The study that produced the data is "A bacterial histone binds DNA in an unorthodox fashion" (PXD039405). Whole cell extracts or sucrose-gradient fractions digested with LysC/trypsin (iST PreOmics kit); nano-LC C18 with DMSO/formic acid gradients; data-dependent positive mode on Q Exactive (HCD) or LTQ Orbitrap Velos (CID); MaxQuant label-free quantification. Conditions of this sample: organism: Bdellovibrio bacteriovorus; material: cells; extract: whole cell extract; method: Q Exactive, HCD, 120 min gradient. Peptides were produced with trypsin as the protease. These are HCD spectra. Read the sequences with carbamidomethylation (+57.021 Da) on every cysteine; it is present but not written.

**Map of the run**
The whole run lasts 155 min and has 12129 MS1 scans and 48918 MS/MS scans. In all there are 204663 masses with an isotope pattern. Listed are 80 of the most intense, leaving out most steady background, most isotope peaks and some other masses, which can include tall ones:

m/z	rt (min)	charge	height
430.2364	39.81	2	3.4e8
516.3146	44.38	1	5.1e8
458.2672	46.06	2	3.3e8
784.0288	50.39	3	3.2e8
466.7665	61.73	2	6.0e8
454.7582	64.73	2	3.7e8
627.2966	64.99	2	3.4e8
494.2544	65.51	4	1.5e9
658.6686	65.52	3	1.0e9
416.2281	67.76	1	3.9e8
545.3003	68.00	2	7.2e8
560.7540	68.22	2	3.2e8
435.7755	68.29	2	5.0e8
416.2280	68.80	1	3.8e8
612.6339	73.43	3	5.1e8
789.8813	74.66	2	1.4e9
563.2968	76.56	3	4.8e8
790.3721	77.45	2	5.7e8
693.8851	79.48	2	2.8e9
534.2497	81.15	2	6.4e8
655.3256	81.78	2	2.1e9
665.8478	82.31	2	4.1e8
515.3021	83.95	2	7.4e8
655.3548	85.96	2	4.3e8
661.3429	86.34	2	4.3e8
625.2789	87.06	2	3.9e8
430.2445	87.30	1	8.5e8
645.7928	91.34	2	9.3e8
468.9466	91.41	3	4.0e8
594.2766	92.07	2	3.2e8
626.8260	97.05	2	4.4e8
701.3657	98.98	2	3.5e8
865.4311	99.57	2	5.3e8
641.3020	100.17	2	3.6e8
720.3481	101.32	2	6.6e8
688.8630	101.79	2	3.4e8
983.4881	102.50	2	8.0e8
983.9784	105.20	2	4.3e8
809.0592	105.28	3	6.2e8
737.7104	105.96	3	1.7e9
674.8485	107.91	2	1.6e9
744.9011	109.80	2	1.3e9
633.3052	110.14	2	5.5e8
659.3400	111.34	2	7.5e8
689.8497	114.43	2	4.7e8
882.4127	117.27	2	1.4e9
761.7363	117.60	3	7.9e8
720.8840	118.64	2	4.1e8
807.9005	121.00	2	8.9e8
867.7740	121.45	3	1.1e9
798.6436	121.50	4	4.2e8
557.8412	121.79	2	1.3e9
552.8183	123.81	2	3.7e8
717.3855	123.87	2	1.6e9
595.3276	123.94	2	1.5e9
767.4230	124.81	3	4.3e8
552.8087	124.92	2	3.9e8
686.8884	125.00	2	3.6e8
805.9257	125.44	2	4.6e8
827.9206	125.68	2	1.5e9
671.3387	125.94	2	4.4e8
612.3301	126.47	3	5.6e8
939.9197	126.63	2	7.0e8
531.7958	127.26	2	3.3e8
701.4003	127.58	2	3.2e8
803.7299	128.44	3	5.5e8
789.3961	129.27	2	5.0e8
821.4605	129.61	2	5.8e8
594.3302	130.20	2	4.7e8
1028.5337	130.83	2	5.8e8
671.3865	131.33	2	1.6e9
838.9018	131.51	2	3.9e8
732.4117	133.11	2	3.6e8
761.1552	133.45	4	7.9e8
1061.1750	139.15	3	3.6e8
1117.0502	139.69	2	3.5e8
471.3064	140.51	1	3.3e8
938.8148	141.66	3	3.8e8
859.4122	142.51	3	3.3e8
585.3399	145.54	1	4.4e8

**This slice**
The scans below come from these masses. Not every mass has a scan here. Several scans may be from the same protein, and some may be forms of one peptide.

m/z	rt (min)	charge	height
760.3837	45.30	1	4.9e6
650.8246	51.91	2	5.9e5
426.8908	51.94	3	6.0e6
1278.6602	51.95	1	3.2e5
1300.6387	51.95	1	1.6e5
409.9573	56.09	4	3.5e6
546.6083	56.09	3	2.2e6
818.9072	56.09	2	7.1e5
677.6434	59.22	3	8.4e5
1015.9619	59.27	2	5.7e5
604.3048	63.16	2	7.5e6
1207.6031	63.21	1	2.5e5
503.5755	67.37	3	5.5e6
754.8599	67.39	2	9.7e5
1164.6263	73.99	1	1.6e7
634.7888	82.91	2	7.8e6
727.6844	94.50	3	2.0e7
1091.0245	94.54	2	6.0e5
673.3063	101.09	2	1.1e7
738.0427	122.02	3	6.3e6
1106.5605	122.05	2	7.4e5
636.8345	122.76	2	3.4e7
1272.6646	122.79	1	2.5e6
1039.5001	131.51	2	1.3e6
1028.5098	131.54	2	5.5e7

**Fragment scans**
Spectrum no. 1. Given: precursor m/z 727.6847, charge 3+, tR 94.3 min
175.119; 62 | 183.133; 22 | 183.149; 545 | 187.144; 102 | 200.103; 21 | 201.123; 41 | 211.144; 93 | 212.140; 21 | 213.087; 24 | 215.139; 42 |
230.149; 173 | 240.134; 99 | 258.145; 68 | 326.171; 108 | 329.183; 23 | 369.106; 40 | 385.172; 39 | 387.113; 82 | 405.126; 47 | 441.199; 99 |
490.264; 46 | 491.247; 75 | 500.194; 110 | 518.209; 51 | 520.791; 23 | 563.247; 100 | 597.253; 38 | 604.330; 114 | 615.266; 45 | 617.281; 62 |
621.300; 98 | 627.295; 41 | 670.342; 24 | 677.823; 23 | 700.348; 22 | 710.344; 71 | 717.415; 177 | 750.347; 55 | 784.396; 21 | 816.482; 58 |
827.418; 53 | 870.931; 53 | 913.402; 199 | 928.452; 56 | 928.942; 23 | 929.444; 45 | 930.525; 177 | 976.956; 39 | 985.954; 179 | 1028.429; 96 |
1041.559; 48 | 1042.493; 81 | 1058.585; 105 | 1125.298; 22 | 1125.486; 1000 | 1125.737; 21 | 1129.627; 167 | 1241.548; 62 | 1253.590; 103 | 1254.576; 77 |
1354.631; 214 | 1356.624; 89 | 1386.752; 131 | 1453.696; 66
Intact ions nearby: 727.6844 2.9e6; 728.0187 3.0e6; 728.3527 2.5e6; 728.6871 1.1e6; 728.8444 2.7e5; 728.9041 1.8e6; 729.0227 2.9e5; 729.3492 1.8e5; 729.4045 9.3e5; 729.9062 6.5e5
Explained peaks:
* 1125.486 = y9
* 183.149 = a2
* 1354.631 = y11
* 913.402 = y7
* 985.954 = y17++
* 230.149 = int(TK)
* 326.171 = b3
* 1253.590 = y10
* 563.247 = y9++
* 441.199 = b4
* 621.300 = y5
* 1028.429 = y8
* 211.144 = b2
* 1042.493 = y18++
* 710.344 = b7-H2O
* 1453.696 = y12
* 175.119 = y1
* 928.452 = b9
* 750.347 = y6
* 870.931 = y15++
* 827.418 = b8
* 405.126 = int(DDSS)
* 490.264 = y4
* 615.266 = b6
* 201.123 = int(SL)
* 627.295 = y10++
* 976.956 = y17-H2O++
* 597.253 = b6-H2O
* 213.087 = int(PD)
* 677.823 = y11++
* 212.140 = int(TK-H2O)
Proposed sequence: PIDDSSLVTKPDYEMSVER
Confidence in the match: 0.99
Competing matches: -

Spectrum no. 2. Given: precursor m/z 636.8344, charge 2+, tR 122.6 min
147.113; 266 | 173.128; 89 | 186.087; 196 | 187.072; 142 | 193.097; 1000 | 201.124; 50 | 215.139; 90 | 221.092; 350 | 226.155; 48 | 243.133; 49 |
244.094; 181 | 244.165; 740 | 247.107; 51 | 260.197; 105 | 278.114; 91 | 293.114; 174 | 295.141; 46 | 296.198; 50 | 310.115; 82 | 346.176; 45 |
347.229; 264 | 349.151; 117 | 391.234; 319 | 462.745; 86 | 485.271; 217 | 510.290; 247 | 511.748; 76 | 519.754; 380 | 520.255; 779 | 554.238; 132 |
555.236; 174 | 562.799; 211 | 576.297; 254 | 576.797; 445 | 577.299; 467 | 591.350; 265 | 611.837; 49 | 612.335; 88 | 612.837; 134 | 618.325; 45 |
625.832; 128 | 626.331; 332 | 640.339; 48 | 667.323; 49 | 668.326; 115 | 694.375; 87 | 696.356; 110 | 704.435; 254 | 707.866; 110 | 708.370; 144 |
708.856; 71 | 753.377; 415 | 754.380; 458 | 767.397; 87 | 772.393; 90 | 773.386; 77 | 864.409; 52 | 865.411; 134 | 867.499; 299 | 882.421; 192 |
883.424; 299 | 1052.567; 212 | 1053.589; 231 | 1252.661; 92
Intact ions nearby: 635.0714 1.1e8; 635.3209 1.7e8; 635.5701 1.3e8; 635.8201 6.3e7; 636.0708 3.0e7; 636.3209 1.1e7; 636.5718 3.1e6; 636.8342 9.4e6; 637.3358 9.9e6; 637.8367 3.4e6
Explained peaks:
* 193.097 = a2
* 244.165 = y2
* 221.092 = b2
* 391.234 = y3
* 867.499 = y7
* 147.113 = y1
* 591.350 = y5
* 704.435 = y6
* 865.411 = b8-NH3
* 349.151 = int(YGQ)
* 278.114 = b3
* 226.155 = y2-H2O
Proposed sequence: GYGQYLSLFPK
Confidence in the match: 0.99
Competing matches: -

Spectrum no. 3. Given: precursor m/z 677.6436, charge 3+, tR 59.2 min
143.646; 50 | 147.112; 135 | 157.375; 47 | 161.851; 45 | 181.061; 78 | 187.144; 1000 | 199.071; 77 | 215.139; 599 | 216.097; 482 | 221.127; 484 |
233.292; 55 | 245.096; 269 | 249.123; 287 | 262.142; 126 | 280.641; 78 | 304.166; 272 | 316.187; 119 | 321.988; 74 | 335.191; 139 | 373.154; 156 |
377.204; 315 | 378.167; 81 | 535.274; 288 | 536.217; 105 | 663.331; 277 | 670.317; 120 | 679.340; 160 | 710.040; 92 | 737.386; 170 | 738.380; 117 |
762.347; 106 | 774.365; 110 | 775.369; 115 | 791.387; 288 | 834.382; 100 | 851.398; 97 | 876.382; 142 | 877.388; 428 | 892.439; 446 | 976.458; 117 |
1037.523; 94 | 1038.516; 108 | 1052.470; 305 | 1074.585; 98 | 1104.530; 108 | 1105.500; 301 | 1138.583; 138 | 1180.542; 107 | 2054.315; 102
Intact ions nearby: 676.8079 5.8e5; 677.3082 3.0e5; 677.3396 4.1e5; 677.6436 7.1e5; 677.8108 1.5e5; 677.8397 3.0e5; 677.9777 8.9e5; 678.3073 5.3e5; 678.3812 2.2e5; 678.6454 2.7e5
Explained peaks:
* 187.144 = a2
* 215.139 = b2
* 216.097 = int(QS)
* 892.439 = y8
* 377.204 = y3
* 1052.470 = y9
* 535.274 = y5
* 791.387 = y7
* 663.331 = y6
* 245.096 = int(PM(ox))
* 373.154 = int(PM(ox)Q)
* 147.112 = y1
* 670.317 = b6-H2O
* 316.187 = b3
* 774.365 = y7-NH3
* 536.217 = int(PM(ox)QY)
* 851.398 = b7
Proposed sequence: TLTPM(ox)QYQCTQQSATEK
Confidence in the match: 0.99
Competing matches: -

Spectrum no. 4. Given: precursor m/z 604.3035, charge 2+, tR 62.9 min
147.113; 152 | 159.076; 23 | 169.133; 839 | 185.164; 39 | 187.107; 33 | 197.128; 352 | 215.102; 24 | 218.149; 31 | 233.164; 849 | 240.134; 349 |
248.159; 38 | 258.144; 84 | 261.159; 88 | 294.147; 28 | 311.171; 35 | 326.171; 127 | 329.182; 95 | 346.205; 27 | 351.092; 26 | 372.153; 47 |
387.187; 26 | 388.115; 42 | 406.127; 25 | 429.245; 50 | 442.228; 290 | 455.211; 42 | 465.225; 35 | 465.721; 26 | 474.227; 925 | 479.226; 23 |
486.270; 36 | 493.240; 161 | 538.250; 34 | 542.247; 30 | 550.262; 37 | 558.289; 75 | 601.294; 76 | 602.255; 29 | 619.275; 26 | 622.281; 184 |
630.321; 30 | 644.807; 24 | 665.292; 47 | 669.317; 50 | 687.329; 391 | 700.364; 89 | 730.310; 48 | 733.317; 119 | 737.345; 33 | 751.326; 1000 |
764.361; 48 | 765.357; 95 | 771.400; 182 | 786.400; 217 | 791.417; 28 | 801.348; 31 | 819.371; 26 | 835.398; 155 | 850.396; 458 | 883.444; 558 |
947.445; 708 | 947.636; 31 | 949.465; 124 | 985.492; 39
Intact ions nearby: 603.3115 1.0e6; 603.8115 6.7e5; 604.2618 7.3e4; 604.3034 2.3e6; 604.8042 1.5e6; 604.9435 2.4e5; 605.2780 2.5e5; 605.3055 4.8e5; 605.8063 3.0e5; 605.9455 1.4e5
Explained peaks:
* 751.326 = y6
* 474.227 = y8++
* 233.164 = a2
* 169.133 = int(PV-CO)
* 947.445 = y8
* 883.444 = y8-CH4SO
* 850.396 = y7
* 687.329 = y6-CH4SO
* 197.128 = int(PV)
* 442.228 = y8-CH4SO++
* 786.400 = y7-CH4SO
* 622.281 = y5
* 493.240 = y4
* 147.113 = y1
* 326.171 = int(PVE)
* 733.317 = y6-H2O
* 329.182 = y3-NH3
* 261.159 = b2
* 558.289 = y5-CH4SO
* 429.245 = y4-CH4SO
* 730.310 = int(PVEEM(ox)Q)
* 455.211 = int(PVEE)
* 388.115 = int(EEM(ox)-H2O)
* 465.225 = y8-H2O++
* 218.149 = y2
* 346.205 = y3
* 406.127 = int(EEM(ox))
Proposed sequence: FIPVEEM(ox)QAK
Confidence in the match: 0.99
Competing matches: -

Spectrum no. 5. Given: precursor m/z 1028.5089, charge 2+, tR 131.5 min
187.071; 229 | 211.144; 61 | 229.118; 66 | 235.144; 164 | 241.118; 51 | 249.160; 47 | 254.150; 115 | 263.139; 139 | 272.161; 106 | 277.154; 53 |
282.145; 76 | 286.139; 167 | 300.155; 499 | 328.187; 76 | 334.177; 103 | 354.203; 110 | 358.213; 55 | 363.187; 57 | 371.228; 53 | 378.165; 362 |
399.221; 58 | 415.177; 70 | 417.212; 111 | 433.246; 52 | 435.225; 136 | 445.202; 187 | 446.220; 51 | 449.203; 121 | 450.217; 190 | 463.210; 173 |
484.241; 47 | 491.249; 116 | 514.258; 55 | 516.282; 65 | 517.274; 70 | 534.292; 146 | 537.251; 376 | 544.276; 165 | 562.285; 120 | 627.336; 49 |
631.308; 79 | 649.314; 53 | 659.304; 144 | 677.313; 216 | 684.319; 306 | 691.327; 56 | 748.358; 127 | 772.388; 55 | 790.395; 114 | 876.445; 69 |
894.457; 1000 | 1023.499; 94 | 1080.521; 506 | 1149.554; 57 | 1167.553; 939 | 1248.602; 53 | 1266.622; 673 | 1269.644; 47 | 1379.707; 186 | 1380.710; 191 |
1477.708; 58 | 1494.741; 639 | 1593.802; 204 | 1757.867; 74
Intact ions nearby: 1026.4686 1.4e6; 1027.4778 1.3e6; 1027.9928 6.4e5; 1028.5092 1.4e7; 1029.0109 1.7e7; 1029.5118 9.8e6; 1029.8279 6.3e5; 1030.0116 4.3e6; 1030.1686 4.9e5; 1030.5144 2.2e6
Explained peaks:
* 894.457 = y8
* 1167.553 = y11
* 1266.622 = y12
* 1494.741 = y14
* 1080.521 = y10
* 300.155 = b3
* 537.251 = y5
* 378.165 = int(YVD)
* 684.319 = y6
* 187.071 = b2
* 677.313 = b6
* 1593.802 = y15
* 1380.710 = y13 M+1
* 450.217 = y4
* 1379.707 = y13
* 544.276 = b5-H2O
* 235.144 = int(YV-CO)
* 534.292 = a5
* 659.304 = b6-H2O
* 263.139 = int(YV)
* 435.225 = int(LFSS)
* 562.285 = b5
* 491.249 = int(IYVD)
* 790.395 = b7
* 272.161 = a3
* 334.177 = int(GIY)
* 1023.499 = y9
* 282.145 = b3-H2O
* 328.187 = int(VDI)
* 876.445 = y8-H2O
* 229.118 = int(DI)
* 211.144 = int(PL)
* 1477.708 = y14-NH3
* 363.187 = y3
* 358.213 = int(PLF)
* 772.388 = b7-H2O
* 277.154 = int(IY)
* 1248.602 = y12-H2O
* 433.246 = int(GIYV)
* 249.160 = int(IY-CO)
Proposed sequence: EGIYVDIVSGEPLFSSTDK
Confidence in the match: 0.99
Competing matches: -

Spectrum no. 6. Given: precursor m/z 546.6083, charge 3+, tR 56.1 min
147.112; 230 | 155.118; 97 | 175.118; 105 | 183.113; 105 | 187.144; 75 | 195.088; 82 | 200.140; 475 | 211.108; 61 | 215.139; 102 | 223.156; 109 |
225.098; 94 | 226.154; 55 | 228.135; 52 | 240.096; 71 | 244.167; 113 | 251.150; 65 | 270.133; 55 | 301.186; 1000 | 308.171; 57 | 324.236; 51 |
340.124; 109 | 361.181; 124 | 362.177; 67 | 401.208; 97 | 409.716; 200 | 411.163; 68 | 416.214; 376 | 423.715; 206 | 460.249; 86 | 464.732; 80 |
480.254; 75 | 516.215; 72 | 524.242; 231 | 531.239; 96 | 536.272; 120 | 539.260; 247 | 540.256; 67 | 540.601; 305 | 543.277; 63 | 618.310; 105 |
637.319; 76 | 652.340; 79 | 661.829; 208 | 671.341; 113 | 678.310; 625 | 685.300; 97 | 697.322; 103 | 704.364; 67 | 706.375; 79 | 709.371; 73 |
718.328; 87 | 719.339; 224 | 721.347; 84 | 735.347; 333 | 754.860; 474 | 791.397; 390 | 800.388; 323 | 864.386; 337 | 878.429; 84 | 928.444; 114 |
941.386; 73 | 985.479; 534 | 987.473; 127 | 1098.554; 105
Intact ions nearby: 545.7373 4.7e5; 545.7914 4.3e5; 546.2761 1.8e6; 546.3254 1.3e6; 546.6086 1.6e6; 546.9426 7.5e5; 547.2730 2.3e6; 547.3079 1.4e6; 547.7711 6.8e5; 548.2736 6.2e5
Explained peaks:
* 301.186 = y3
* 678.310 = y6
* 985.479 = y9
* 200.140 = b2
* 754.860 = y14++
* 791.397 = y7
* 416.214 = y4
* 540.601 = prec-NH3+++
* 539.260 = b5
* 147.112 = y1
* 719.339 = y13++
* 661.829 = y12++
* 423.715 = b8++
* 928.444 = y8
* 244.167 = y2
* 223.156 = int(HL-CO)
* 340.124 = int(DSH)
* 618.310 = y11++
* 1098.554 = y10
* 183.113 = b2-NH3
* 697.322 = b13++
* 531.239 = y5
* 225.098 = int(SH)
* 195.088 = int(GH)
* 464.732 = y8++
* 652.340 = b6
* 480.254 = b9++
* 709.371 = b7
* 411.163 = int(ADSH)
* 251.150 = int(HL)
* 308.171 = int(HLG)
* 226.154 = y2-H2O
* 270.133 = b5++
Proposed sequence: KADSHLGHLFDDGPK selected as M+1
Confidence in the match: 0.99
Competing matches: -

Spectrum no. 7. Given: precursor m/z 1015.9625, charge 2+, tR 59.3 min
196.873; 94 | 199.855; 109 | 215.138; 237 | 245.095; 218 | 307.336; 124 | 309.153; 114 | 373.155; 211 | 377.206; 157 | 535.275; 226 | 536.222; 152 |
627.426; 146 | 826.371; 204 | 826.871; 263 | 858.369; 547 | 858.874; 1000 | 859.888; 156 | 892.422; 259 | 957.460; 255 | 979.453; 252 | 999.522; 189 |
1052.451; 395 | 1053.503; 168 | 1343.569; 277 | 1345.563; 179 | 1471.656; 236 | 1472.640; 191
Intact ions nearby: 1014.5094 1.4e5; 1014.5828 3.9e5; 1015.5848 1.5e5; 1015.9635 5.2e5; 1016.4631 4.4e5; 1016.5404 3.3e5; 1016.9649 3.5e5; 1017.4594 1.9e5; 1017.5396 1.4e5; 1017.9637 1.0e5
The same neutral mass as scan 3, in a different charge state and at about the same time. Shared peaks include scan 3's b2, y3, y5, y8 and y9.
Explained peaks:
* 858.874 = y14++ M+1
* 858.369 = y14++
* 1052.451 = y9
* 1343.569 = y11
* 826.871 = y14-CH4SO++ M+1
* 892.422 = y8
* 979.453 = b8
* 215.138 = b2
* 1471.656 = y12
* 535.275 = y5
* 245.095 = int(PM(ox))
* 373.155 = int(PM(ox)Q)
* 826.371 = y14-CH4SO++
* 377.206 = y3
Proposed sequence: TLTPM(ox)QYQCTQQSATEK
Confidence in the match: 0.99
Competing matches: -

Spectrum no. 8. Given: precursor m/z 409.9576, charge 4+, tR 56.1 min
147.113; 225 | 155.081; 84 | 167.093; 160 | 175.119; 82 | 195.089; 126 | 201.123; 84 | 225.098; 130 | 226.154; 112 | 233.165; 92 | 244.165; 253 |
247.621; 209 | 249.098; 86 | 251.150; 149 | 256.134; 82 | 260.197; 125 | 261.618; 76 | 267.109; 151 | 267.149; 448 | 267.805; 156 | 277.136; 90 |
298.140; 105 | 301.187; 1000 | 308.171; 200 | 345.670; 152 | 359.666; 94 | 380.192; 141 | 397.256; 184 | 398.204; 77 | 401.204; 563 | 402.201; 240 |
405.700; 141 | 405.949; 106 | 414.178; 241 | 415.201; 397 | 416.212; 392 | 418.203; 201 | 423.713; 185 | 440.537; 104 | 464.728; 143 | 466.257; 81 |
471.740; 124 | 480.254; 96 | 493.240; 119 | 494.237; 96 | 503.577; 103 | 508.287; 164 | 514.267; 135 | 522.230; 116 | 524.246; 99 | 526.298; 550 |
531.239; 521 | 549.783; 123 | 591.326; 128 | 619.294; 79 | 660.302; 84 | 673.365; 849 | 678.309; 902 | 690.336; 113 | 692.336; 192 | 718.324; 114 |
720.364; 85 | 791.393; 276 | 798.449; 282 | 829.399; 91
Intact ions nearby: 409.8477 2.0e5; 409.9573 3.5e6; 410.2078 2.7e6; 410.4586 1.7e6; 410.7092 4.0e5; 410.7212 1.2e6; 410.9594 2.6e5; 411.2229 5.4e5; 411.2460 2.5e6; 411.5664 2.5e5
Explained peaks:
* 301.187 = y3
* 678.309 = y6
* 531.239 = y5
* 415.201 = b8-NH3++
* 416.212 = y4
* 791.393 = y7
* 244.165 = y2
* 402.201 = b4
* 147.113 = y1
* 308.171 = int(HLG)
* 692.336 = b7-NH3
* 423.713 = b8++
* 167.093 = int(GH-CO)
* 251.150 = int(HL)
* 464.728 = y8++
* 405.700 = prec-NH3++++
* 225.098 = int(SH)
* 195.089 = int(GH)
* 471.740 = b9-NH3++
* 549.783 = y10++
* 493.240 = y9++
* 522.230 = b5-NH3
* 226.154 = y2-H2O
* 405.949 = prec-NH3++++ M+1
* 298.140 = b3-NH3
* 503.577 = y14+++
* 480.254 = b9++
* 829.399 = b8-NH3
* 155.081 = int(GP)
* 660.302 = y6-H2O
* 398.204 = y4-H2O
* 261.618 = b5-NH3++
Proposed sequence: KADSHLGHLFDDGPK
Confidence in the match: 0.99
Competing matches: -

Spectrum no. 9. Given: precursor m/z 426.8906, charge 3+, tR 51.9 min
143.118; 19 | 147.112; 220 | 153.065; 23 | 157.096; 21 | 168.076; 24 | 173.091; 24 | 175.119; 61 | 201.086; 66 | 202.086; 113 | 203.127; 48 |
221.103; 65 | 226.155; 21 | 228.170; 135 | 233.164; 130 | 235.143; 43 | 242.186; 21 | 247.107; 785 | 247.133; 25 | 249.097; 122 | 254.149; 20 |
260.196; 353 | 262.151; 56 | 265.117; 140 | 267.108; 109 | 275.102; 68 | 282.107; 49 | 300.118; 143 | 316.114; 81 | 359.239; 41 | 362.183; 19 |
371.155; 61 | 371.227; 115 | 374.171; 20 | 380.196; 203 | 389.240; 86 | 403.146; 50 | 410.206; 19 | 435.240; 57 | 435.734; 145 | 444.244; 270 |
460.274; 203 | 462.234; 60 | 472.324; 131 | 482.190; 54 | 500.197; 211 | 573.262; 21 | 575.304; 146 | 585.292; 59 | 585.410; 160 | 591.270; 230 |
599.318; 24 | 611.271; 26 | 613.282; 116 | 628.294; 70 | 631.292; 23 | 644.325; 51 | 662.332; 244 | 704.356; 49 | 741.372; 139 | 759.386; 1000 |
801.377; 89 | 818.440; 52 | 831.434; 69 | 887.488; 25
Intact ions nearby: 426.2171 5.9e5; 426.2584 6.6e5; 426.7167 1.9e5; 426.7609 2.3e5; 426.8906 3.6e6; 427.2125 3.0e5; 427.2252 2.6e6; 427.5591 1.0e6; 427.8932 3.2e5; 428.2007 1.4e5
Explained peaks:
* 759.386 = y7
* 260.196 = y2
* 444.244 = y8++
* 662.332 = y6
* 147.112 = y1
* 500.197 = int(PSDAE)
* 380.196 = y7++
* 460.274 = y4
* 575.304 = y5
* 435.734 = y8-NH3++
* 300.118 = int(PSD)
* 265.117 = a2
* 741.372 = y7-H2O
* 228.170 = int(VK)
* 613.282 = int(PSDAEL)
* 371.227 = y3-H2O
* 801.377 = b7-H2O
* 389.240 = y3
* 316.114 = int(DAE)
* 275.102 = b2-H2O
* 201.086 = int(AE)
* 371.155 = int(PSDA)
* 435.240 = y8-H2O++
* 644.325 = y6-H2O
* 403.146 = int(SDAE)
* 282.107 = int(PSD-H2O)
* 704.356 = b6
* 887.488 = y8
* 173.091 = int(AE-CO)
* 599.318 = b5-H2O
* 226.155 = int(KP)
* 242.186 = y2-H2O
* 374.171 = b3-H2O
Proposed sequence: EYVKPSDAELK
Confidence in the match: 0.99
Competing matches: -

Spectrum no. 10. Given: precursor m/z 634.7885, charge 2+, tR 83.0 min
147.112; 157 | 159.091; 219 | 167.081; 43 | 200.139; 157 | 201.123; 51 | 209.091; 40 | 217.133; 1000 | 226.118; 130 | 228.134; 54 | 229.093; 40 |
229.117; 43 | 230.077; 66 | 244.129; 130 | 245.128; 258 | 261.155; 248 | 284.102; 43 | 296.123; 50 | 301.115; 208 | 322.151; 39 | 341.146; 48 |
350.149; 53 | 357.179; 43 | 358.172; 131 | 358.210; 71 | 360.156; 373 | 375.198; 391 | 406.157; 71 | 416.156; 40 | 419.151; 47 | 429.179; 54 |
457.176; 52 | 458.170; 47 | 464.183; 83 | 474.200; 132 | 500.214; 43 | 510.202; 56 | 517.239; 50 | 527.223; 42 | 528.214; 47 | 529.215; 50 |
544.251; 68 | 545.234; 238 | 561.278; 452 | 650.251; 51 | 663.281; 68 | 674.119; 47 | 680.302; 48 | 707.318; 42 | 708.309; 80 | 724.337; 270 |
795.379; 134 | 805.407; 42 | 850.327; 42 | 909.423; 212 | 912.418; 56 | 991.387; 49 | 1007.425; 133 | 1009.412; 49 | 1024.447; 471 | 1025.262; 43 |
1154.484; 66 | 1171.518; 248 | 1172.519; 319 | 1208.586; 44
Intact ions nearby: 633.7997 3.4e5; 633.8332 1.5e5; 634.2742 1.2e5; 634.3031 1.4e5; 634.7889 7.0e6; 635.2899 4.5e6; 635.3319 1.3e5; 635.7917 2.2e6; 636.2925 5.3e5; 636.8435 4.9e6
Explained peaks:
* 217.133 = a2
* 1024.447 = y8
* 561.278 = y4
* 375.198 = y3
* 360.156 = b3
* 1172.519 = y9 M+1
* 724.337 = y5
* 245.128 = b2
* 261.155 = y2
* 1171.518 = y9
* 545.234 = b5
* 159.091 = imm(W)
* 909.423 = y7
* 301.115 = int(DNA)
* 147.112 = y1
* 795.379 = y6
* 1007.425 = y8-NH3
* 474.200 = b4
* 358.172 = y3-NH3
* 244.129 = y2-NH3
* 544.251 = y4-NH3
* 230.077 = int(DN)
* 1154.484 = y9-NH3
* 350.149 = int(YW)
* 457.176 = b4-NH3
* 517.239 = a5
* 991.387 = b8-NH3
* 528.214 = b5-NH3
* 707.318 = y5-NH3
* 527.223 = b5-H2O
* 229.093 = int(NN)
Proposed sequence: PFDNAYWNNK
Confidence in the match: 0.99
Competing matches: -

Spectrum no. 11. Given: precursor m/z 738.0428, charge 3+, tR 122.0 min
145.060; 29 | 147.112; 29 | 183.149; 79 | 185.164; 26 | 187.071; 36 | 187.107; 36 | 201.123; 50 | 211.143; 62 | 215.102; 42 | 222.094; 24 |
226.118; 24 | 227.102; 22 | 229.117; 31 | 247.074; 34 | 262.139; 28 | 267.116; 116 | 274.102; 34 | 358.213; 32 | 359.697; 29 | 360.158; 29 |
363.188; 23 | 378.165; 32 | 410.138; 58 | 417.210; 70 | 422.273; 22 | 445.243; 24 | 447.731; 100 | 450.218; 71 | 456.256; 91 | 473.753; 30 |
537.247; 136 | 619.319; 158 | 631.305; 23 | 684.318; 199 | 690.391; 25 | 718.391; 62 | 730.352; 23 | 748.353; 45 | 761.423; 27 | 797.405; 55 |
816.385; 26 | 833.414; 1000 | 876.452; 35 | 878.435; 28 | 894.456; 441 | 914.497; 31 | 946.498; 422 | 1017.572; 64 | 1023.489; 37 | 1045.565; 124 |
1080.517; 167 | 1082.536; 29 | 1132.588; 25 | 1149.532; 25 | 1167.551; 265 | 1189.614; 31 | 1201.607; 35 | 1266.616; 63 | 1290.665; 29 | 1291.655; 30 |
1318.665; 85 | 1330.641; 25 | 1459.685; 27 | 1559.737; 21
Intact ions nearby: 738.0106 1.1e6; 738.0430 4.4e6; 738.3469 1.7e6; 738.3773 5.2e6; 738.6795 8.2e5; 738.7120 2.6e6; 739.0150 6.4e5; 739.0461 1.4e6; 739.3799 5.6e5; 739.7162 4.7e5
Against scan 5, the neutral mass is about 156.10 Da heavier. The peaks in common include that scan's y4, y5, y6, y8, y9, y10, y11 and y12. Shifted by that mass: scan 5's b3 to 456.256 (b4 here), b5 to 718.391 (b6 here), b6 to 833.414 (b7 here), b7 to 946.498 (b8 here).
Explained peaks:
* 833.414 = b7
* 894.456 = y8
* 946.498 = b8
* 1167.551 = y11
* 684.318 = y6
* 1080.517 = y10
* 619.319 = b5
* 537.247 = y5
* 1045.565 = b9
* 447.731 = y8++
* 456.256 = b4
* 1318.665 = b12
* 183.149 = int(PL-CO)
* 450.218 = y4
* 417.210 = b7++
* 1017.572 = a9
* 1266.616 = y12
* 211.143 = int(PL)
* 718.391 = b6
* 797.405 = y7
* 201.123 = int(DI-CO)
* 215.102 = int(VD)
* 1023.489 = y9
* 187.107 = int(VS)
* 187.071 = int(EG)
* 876.452 = y8-H2O
* 274.102 = int(SGE)
* 358.213 = int(PLF)
* 378.165 = int(YVD)
* 229.117 = int(DI)
* 1189.614 = b11
* 473.753 = b8++
* 359.697 = b6++
* 147.112 = y1
* 1290.665 = a12
* 145.060 = int(SG)
* 262.139 = y2
* 816.385 = b7-NH3
* 1132.588 = b10
* 690.391 = a6
* 1149.532 = y11-H2O
* 445.243 = int(PLFS)
* 363.188 = y3
* 227.102 = int(EP)
Proposed sequence: REGIYVDIVSGEPLFSSTDK
Confidence in the match: 0.99
Competing matches: -
Probably co-isolated: MYDMIVEEGTETYLDFKK (3+), giving b3 410.138, y3 422.273, y7 914.497, y10 1201.607, y11 1330.641, y12 1459.685

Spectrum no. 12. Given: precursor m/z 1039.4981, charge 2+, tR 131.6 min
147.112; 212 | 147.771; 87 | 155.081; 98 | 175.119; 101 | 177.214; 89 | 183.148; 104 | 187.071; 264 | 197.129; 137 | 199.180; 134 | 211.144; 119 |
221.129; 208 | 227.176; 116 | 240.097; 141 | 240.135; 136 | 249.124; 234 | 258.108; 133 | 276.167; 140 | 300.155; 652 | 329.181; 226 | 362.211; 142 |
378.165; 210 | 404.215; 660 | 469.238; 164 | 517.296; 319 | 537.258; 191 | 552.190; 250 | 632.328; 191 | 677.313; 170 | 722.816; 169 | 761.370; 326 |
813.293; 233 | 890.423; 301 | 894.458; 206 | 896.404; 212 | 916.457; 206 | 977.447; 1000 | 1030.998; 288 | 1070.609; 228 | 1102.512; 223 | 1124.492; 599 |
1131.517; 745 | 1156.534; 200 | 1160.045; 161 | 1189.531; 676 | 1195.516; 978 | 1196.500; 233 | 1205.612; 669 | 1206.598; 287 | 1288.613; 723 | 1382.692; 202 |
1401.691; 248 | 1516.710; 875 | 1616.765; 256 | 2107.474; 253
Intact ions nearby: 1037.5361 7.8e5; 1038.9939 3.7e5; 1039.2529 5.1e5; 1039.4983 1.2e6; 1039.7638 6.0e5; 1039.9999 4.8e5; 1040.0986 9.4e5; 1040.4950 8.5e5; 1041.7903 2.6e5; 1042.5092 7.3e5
Compared with scan 5, this peptide measures about 21.98 Da heavier. The peaks in common include scan 5's b2, b3, b6, y5 and y8. Moved by the same mass: that scan's y10 to 1102.512, y11 to 1189.531, y12 to 1288.613, y13 to 1401.691, y14 to 1516.710.
Explained peaks:
* 1516.710 = y14
* 1288.613 = y12
* 1189.531 = y11
* 300.155 = b3
* 1030.998 = prec-NH3++
* 187.071 = b2
* 1401.691 = y13
* 1102.512 = y10
* 147.112 = y1
* 378.165 = int(YVD)
* 894.458 = y8
* 537.258 = y5
* 677.313 = b6
Proposed sequence: EGIYVDIVSGEPLFSSTDK with a sodium ion in place of a proton (+21.982 Da); the site is not settled
Confidence in the match: 0.90
Competing matches: -

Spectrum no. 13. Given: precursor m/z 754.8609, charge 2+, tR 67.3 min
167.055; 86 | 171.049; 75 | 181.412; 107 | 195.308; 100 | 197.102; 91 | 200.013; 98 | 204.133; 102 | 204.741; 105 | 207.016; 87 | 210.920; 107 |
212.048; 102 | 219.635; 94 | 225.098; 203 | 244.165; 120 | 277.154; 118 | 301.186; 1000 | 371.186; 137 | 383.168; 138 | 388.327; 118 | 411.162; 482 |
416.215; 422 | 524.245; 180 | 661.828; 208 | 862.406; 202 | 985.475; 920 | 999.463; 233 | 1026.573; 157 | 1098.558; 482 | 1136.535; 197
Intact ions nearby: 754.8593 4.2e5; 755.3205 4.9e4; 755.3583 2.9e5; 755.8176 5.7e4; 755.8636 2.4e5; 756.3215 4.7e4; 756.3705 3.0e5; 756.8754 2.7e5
Compared with scan 8, this peptide measures about 128.09 Da lighter. Recurring here: scan 8's y2, y3 and y4.
Explained peaks:
* 301.186 = y3
* 985.475 = y9
* 411.162 = b4
* 1098.558 = y10
* 416.215 = y4
* 661.828 = y12++
* 225.098 = int(SH)
* 524.245 = b5
* 383.168 = a4
* 244.165 = y2
* 197.102 = int(SH-CO)
Proposed sequence: ADSHLGHLFDDGPK
Confidence in the match: 0.90
Competing matches: -

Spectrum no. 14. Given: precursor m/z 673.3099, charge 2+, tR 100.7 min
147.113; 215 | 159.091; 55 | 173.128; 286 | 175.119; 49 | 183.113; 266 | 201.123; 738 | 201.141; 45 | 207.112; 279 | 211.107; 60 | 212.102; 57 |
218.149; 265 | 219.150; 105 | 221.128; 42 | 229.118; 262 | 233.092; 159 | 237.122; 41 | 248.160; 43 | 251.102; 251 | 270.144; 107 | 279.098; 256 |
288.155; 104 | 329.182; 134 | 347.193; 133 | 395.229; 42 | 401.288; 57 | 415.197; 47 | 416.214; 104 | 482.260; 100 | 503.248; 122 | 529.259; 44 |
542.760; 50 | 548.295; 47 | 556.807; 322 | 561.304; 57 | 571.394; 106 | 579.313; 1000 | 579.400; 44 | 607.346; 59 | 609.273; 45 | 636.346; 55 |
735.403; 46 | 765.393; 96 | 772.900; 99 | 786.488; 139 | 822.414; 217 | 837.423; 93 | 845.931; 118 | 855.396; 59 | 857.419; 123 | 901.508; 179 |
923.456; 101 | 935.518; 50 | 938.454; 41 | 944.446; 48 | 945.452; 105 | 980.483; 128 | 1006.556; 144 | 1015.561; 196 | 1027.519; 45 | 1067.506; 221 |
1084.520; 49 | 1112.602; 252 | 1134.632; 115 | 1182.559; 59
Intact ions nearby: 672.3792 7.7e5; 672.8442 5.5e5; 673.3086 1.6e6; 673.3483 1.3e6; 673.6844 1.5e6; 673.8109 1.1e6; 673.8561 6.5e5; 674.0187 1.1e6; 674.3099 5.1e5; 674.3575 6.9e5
Explained peaks:
* 579.313 = y5
* 279.098 = b2
* 251.102 = a2
* 1067.506 = y10
* 822.414 = y7
* 147.113 = y1
* 980.483 = y9
* 923.456 = y8
* 482.260 = y4
* 765.393 = y6
* 561.304 = y5-H2O
* 159.091 = imm(W)
* 248.160 = y2
* 395.229 = y3
Proposed sequence: YDSGTGWPSFTK
Confidence in the match: 0.99
Competing matches: -
Probably co-isolated: EVVFTGNHQASIQFLEAK (3+), giving y2 218.149, b2 229.118, y3 347.193, y5 607.346, y6 735.403, y8 935.518, y9 1006.556

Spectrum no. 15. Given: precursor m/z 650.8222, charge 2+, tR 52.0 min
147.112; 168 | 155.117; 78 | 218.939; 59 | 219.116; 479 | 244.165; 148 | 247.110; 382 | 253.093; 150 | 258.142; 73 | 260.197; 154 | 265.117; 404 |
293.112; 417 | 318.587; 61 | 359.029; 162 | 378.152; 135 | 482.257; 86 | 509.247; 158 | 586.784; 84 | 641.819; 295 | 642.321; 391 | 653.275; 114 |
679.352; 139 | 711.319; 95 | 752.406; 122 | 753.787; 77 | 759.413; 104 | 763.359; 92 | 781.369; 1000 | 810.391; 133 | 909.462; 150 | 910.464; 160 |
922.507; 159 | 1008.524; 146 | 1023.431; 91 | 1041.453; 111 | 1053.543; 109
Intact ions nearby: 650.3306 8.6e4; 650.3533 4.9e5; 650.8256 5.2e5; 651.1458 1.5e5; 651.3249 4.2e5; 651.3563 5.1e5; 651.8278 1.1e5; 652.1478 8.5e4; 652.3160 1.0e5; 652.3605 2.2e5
Compared with scan 9, the neutral mass is about 21.98 Da heavier. The peaks in common include that scan's y1 and y2. Shifted by that mass: scan 9's y4 to 482.257, y7 to 781.369, y8 to 909.462.
Explained peaks:
* 781.369 = y7
* 293.112 = b2
* 265.117 = a2
* 642.321 = prec-H2O++ M+1
* 641.819 = prec-H2O++
* 147.112 = y1
* 910.464 = y8 M+1
* 260.197 = y2
* 909.462 = y8
* 1008.524 = y9
* 1041.453 = b9
* 763.359 = y7-H2O
* 1023.431 = b9-H2O
* 482.257 = y4
Proposed sequence: EYVKPSDAELK with a sodium ion in place of a proton (+21.982 Da) (unlocalised)
Confidence in the match: 0.90
Competing matches: -

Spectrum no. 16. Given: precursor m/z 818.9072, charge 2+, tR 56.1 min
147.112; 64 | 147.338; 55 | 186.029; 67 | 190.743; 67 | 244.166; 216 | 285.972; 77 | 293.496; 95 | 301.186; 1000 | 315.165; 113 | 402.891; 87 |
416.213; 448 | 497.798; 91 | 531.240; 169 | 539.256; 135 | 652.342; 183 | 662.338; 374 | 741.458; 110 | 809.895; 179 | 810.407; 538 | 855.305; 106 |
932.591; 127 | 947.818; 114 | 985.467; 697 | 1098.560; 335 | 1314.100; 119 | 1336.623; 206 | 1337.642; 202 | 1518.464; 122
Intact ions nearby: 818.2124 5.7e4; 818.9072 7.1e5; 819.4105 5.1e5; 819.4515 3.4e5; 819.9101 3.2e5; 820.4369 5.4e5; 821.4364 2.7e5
The same neutral mass as scan 8, at another charge and at about the same time. The peaks in common include scan 8's y1, y2, y3, y4 and y5.
Explained peaks:
* 301.186 = y3
* 985.467 = y9
* 416.213 = y4
* 1098.560 = y10
* 244.166 = y2
* 1336.623 = b12
* 652.342 = b6
* 809.895 = prec-H2O++
* 531.240 = y5
* 539.256 = b5
* 315.165 = b3
* 147.112 = y1
Proposed sequence: KADSHLGHLFDDGPK
Confidence in the match: 0.99
Competing matches: -

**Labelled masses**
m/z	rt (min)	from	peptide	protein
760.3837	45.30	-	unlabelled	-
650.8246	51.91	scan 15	EYVKPSDAELK and a sodium ion in place of a proton (+21.982 Da), position not fixed by the fragments	peptide-methionine (R)-S-oxide reductase (Q6MN95)
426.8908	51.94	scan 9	EYVKPSDAELK	peptide-methionine (R)-S-oxide reductase (Q6MN95)
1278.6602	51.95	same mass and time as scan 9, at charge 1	EYVKPSDAELK	peptide-methionine (R)-S-oxide reductase (Q6MN95)
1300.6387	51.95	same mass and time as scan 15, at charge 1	EYVKPSDAELK with a sodium ion in place of a proton (+21.982 Da); the site is not settled	peptide-methionine (R)-S-oxide reductase (Q6MN95)
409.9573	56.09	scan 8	KADSHLGHLFDDGPK	peptide-methionine (R)-S-oxide reductase (Q6MN95)
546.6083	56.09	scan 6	KADSHLGHLFDDGPK selected as M+1	peptide-methionine (R)-S-oxide reductase (Q6MN95)
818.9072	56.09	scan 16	KADSHLGHLFDDGPK	peptide-methionine (R)-S-oxide reductase (Q6MN95)
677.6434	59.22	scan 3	TLTPM(ox)QYQCTQQSATEK	peptide-methionine (R)-S-oxide reductase (Q6MN95)
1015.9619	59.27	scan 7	TLTPM(ox)QYQCTQQSATEK	peptide-methionine (R)-S-oxide reductase (Q6MN95)
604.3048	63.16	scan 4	FIPVEEM(ox)QAK	peptide-methionine (R)-S-oxide reductase (Q6MN95)
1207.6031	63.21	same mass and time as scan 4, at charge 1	FIPVEEM(ox)QAK	peptide-methionine (R)-S-oxide reductase (Q6MN95)
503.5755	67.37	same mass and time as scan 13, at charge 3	ADSHLGHLFDDGPK	peptide-methionine (R)-S-oxide reductase (Q6MN95)
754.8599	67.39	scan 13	ADSHLGHLFDDGPK	peptide-methionine (R)-S-oxide reductase (Q6MN95)
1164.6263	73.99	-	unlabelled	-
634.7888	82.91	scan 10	PFDNAYWNNK	peptide-methionine (R)-S-oxide reductase (Q6MN95)
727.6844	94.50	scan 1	PIDDSSLVTKPDYEMSVER	peptide-methionine (R)-S-oxide reductase (Q6MN95)
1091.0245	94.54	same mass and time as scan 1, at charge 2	PIDDSSLVTKPDYEMSVER	peptide-methionine (R)-S-oxide reductase (Q6MN95)
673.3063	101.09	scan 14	YDSGTGWPSFTK	peptide-methionine (R)-S-oxide reductase (Q6MN95)
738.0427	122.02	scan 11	REGIYVDIVSGEPLFSSTDK	peptide-methionine (R)-S-oxide reductase (Q6MN95)
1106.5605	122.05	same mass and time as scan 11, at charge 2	REGIYVDIVSGEPLFSSTDK	peptide-methionine (R)-S-oxide reductase (Q6MN95)
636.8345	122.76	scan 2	GYGQYLSLFPK	peptide-methionine (R)-S-oxide reductase (Q6MN95)
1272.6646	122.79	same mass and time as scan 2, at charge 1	GYGQYLSLFPK	peptide-methionine (R)-S-oxide reductase (Q6MN95)
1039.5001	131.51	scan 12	EGIYVDIVSGEPLFSSTDK + a sodium ion in place of a proton (+21.982 Da) (site open)	peptide-methionine (R)-S-oxide reductase (Q6MN95)
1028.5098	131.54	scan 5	EGIYVDIVSGEPLFSSTDK	peptide-methionine (R)-S-oxide reductase (Q6MN95)

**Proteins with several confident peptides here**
- Scans 1, 2, 3, 4, 5, 6, 7, 8, 9, 10, 11, 12, 13, 14, 15 and 16: 11 peptides of peptide-methionine (R)-S-oxide reductase (Bd1365, Q6MN95). These scans cover residues 22-32, 34-111, 118-132 and 148-168 of its 175 residues.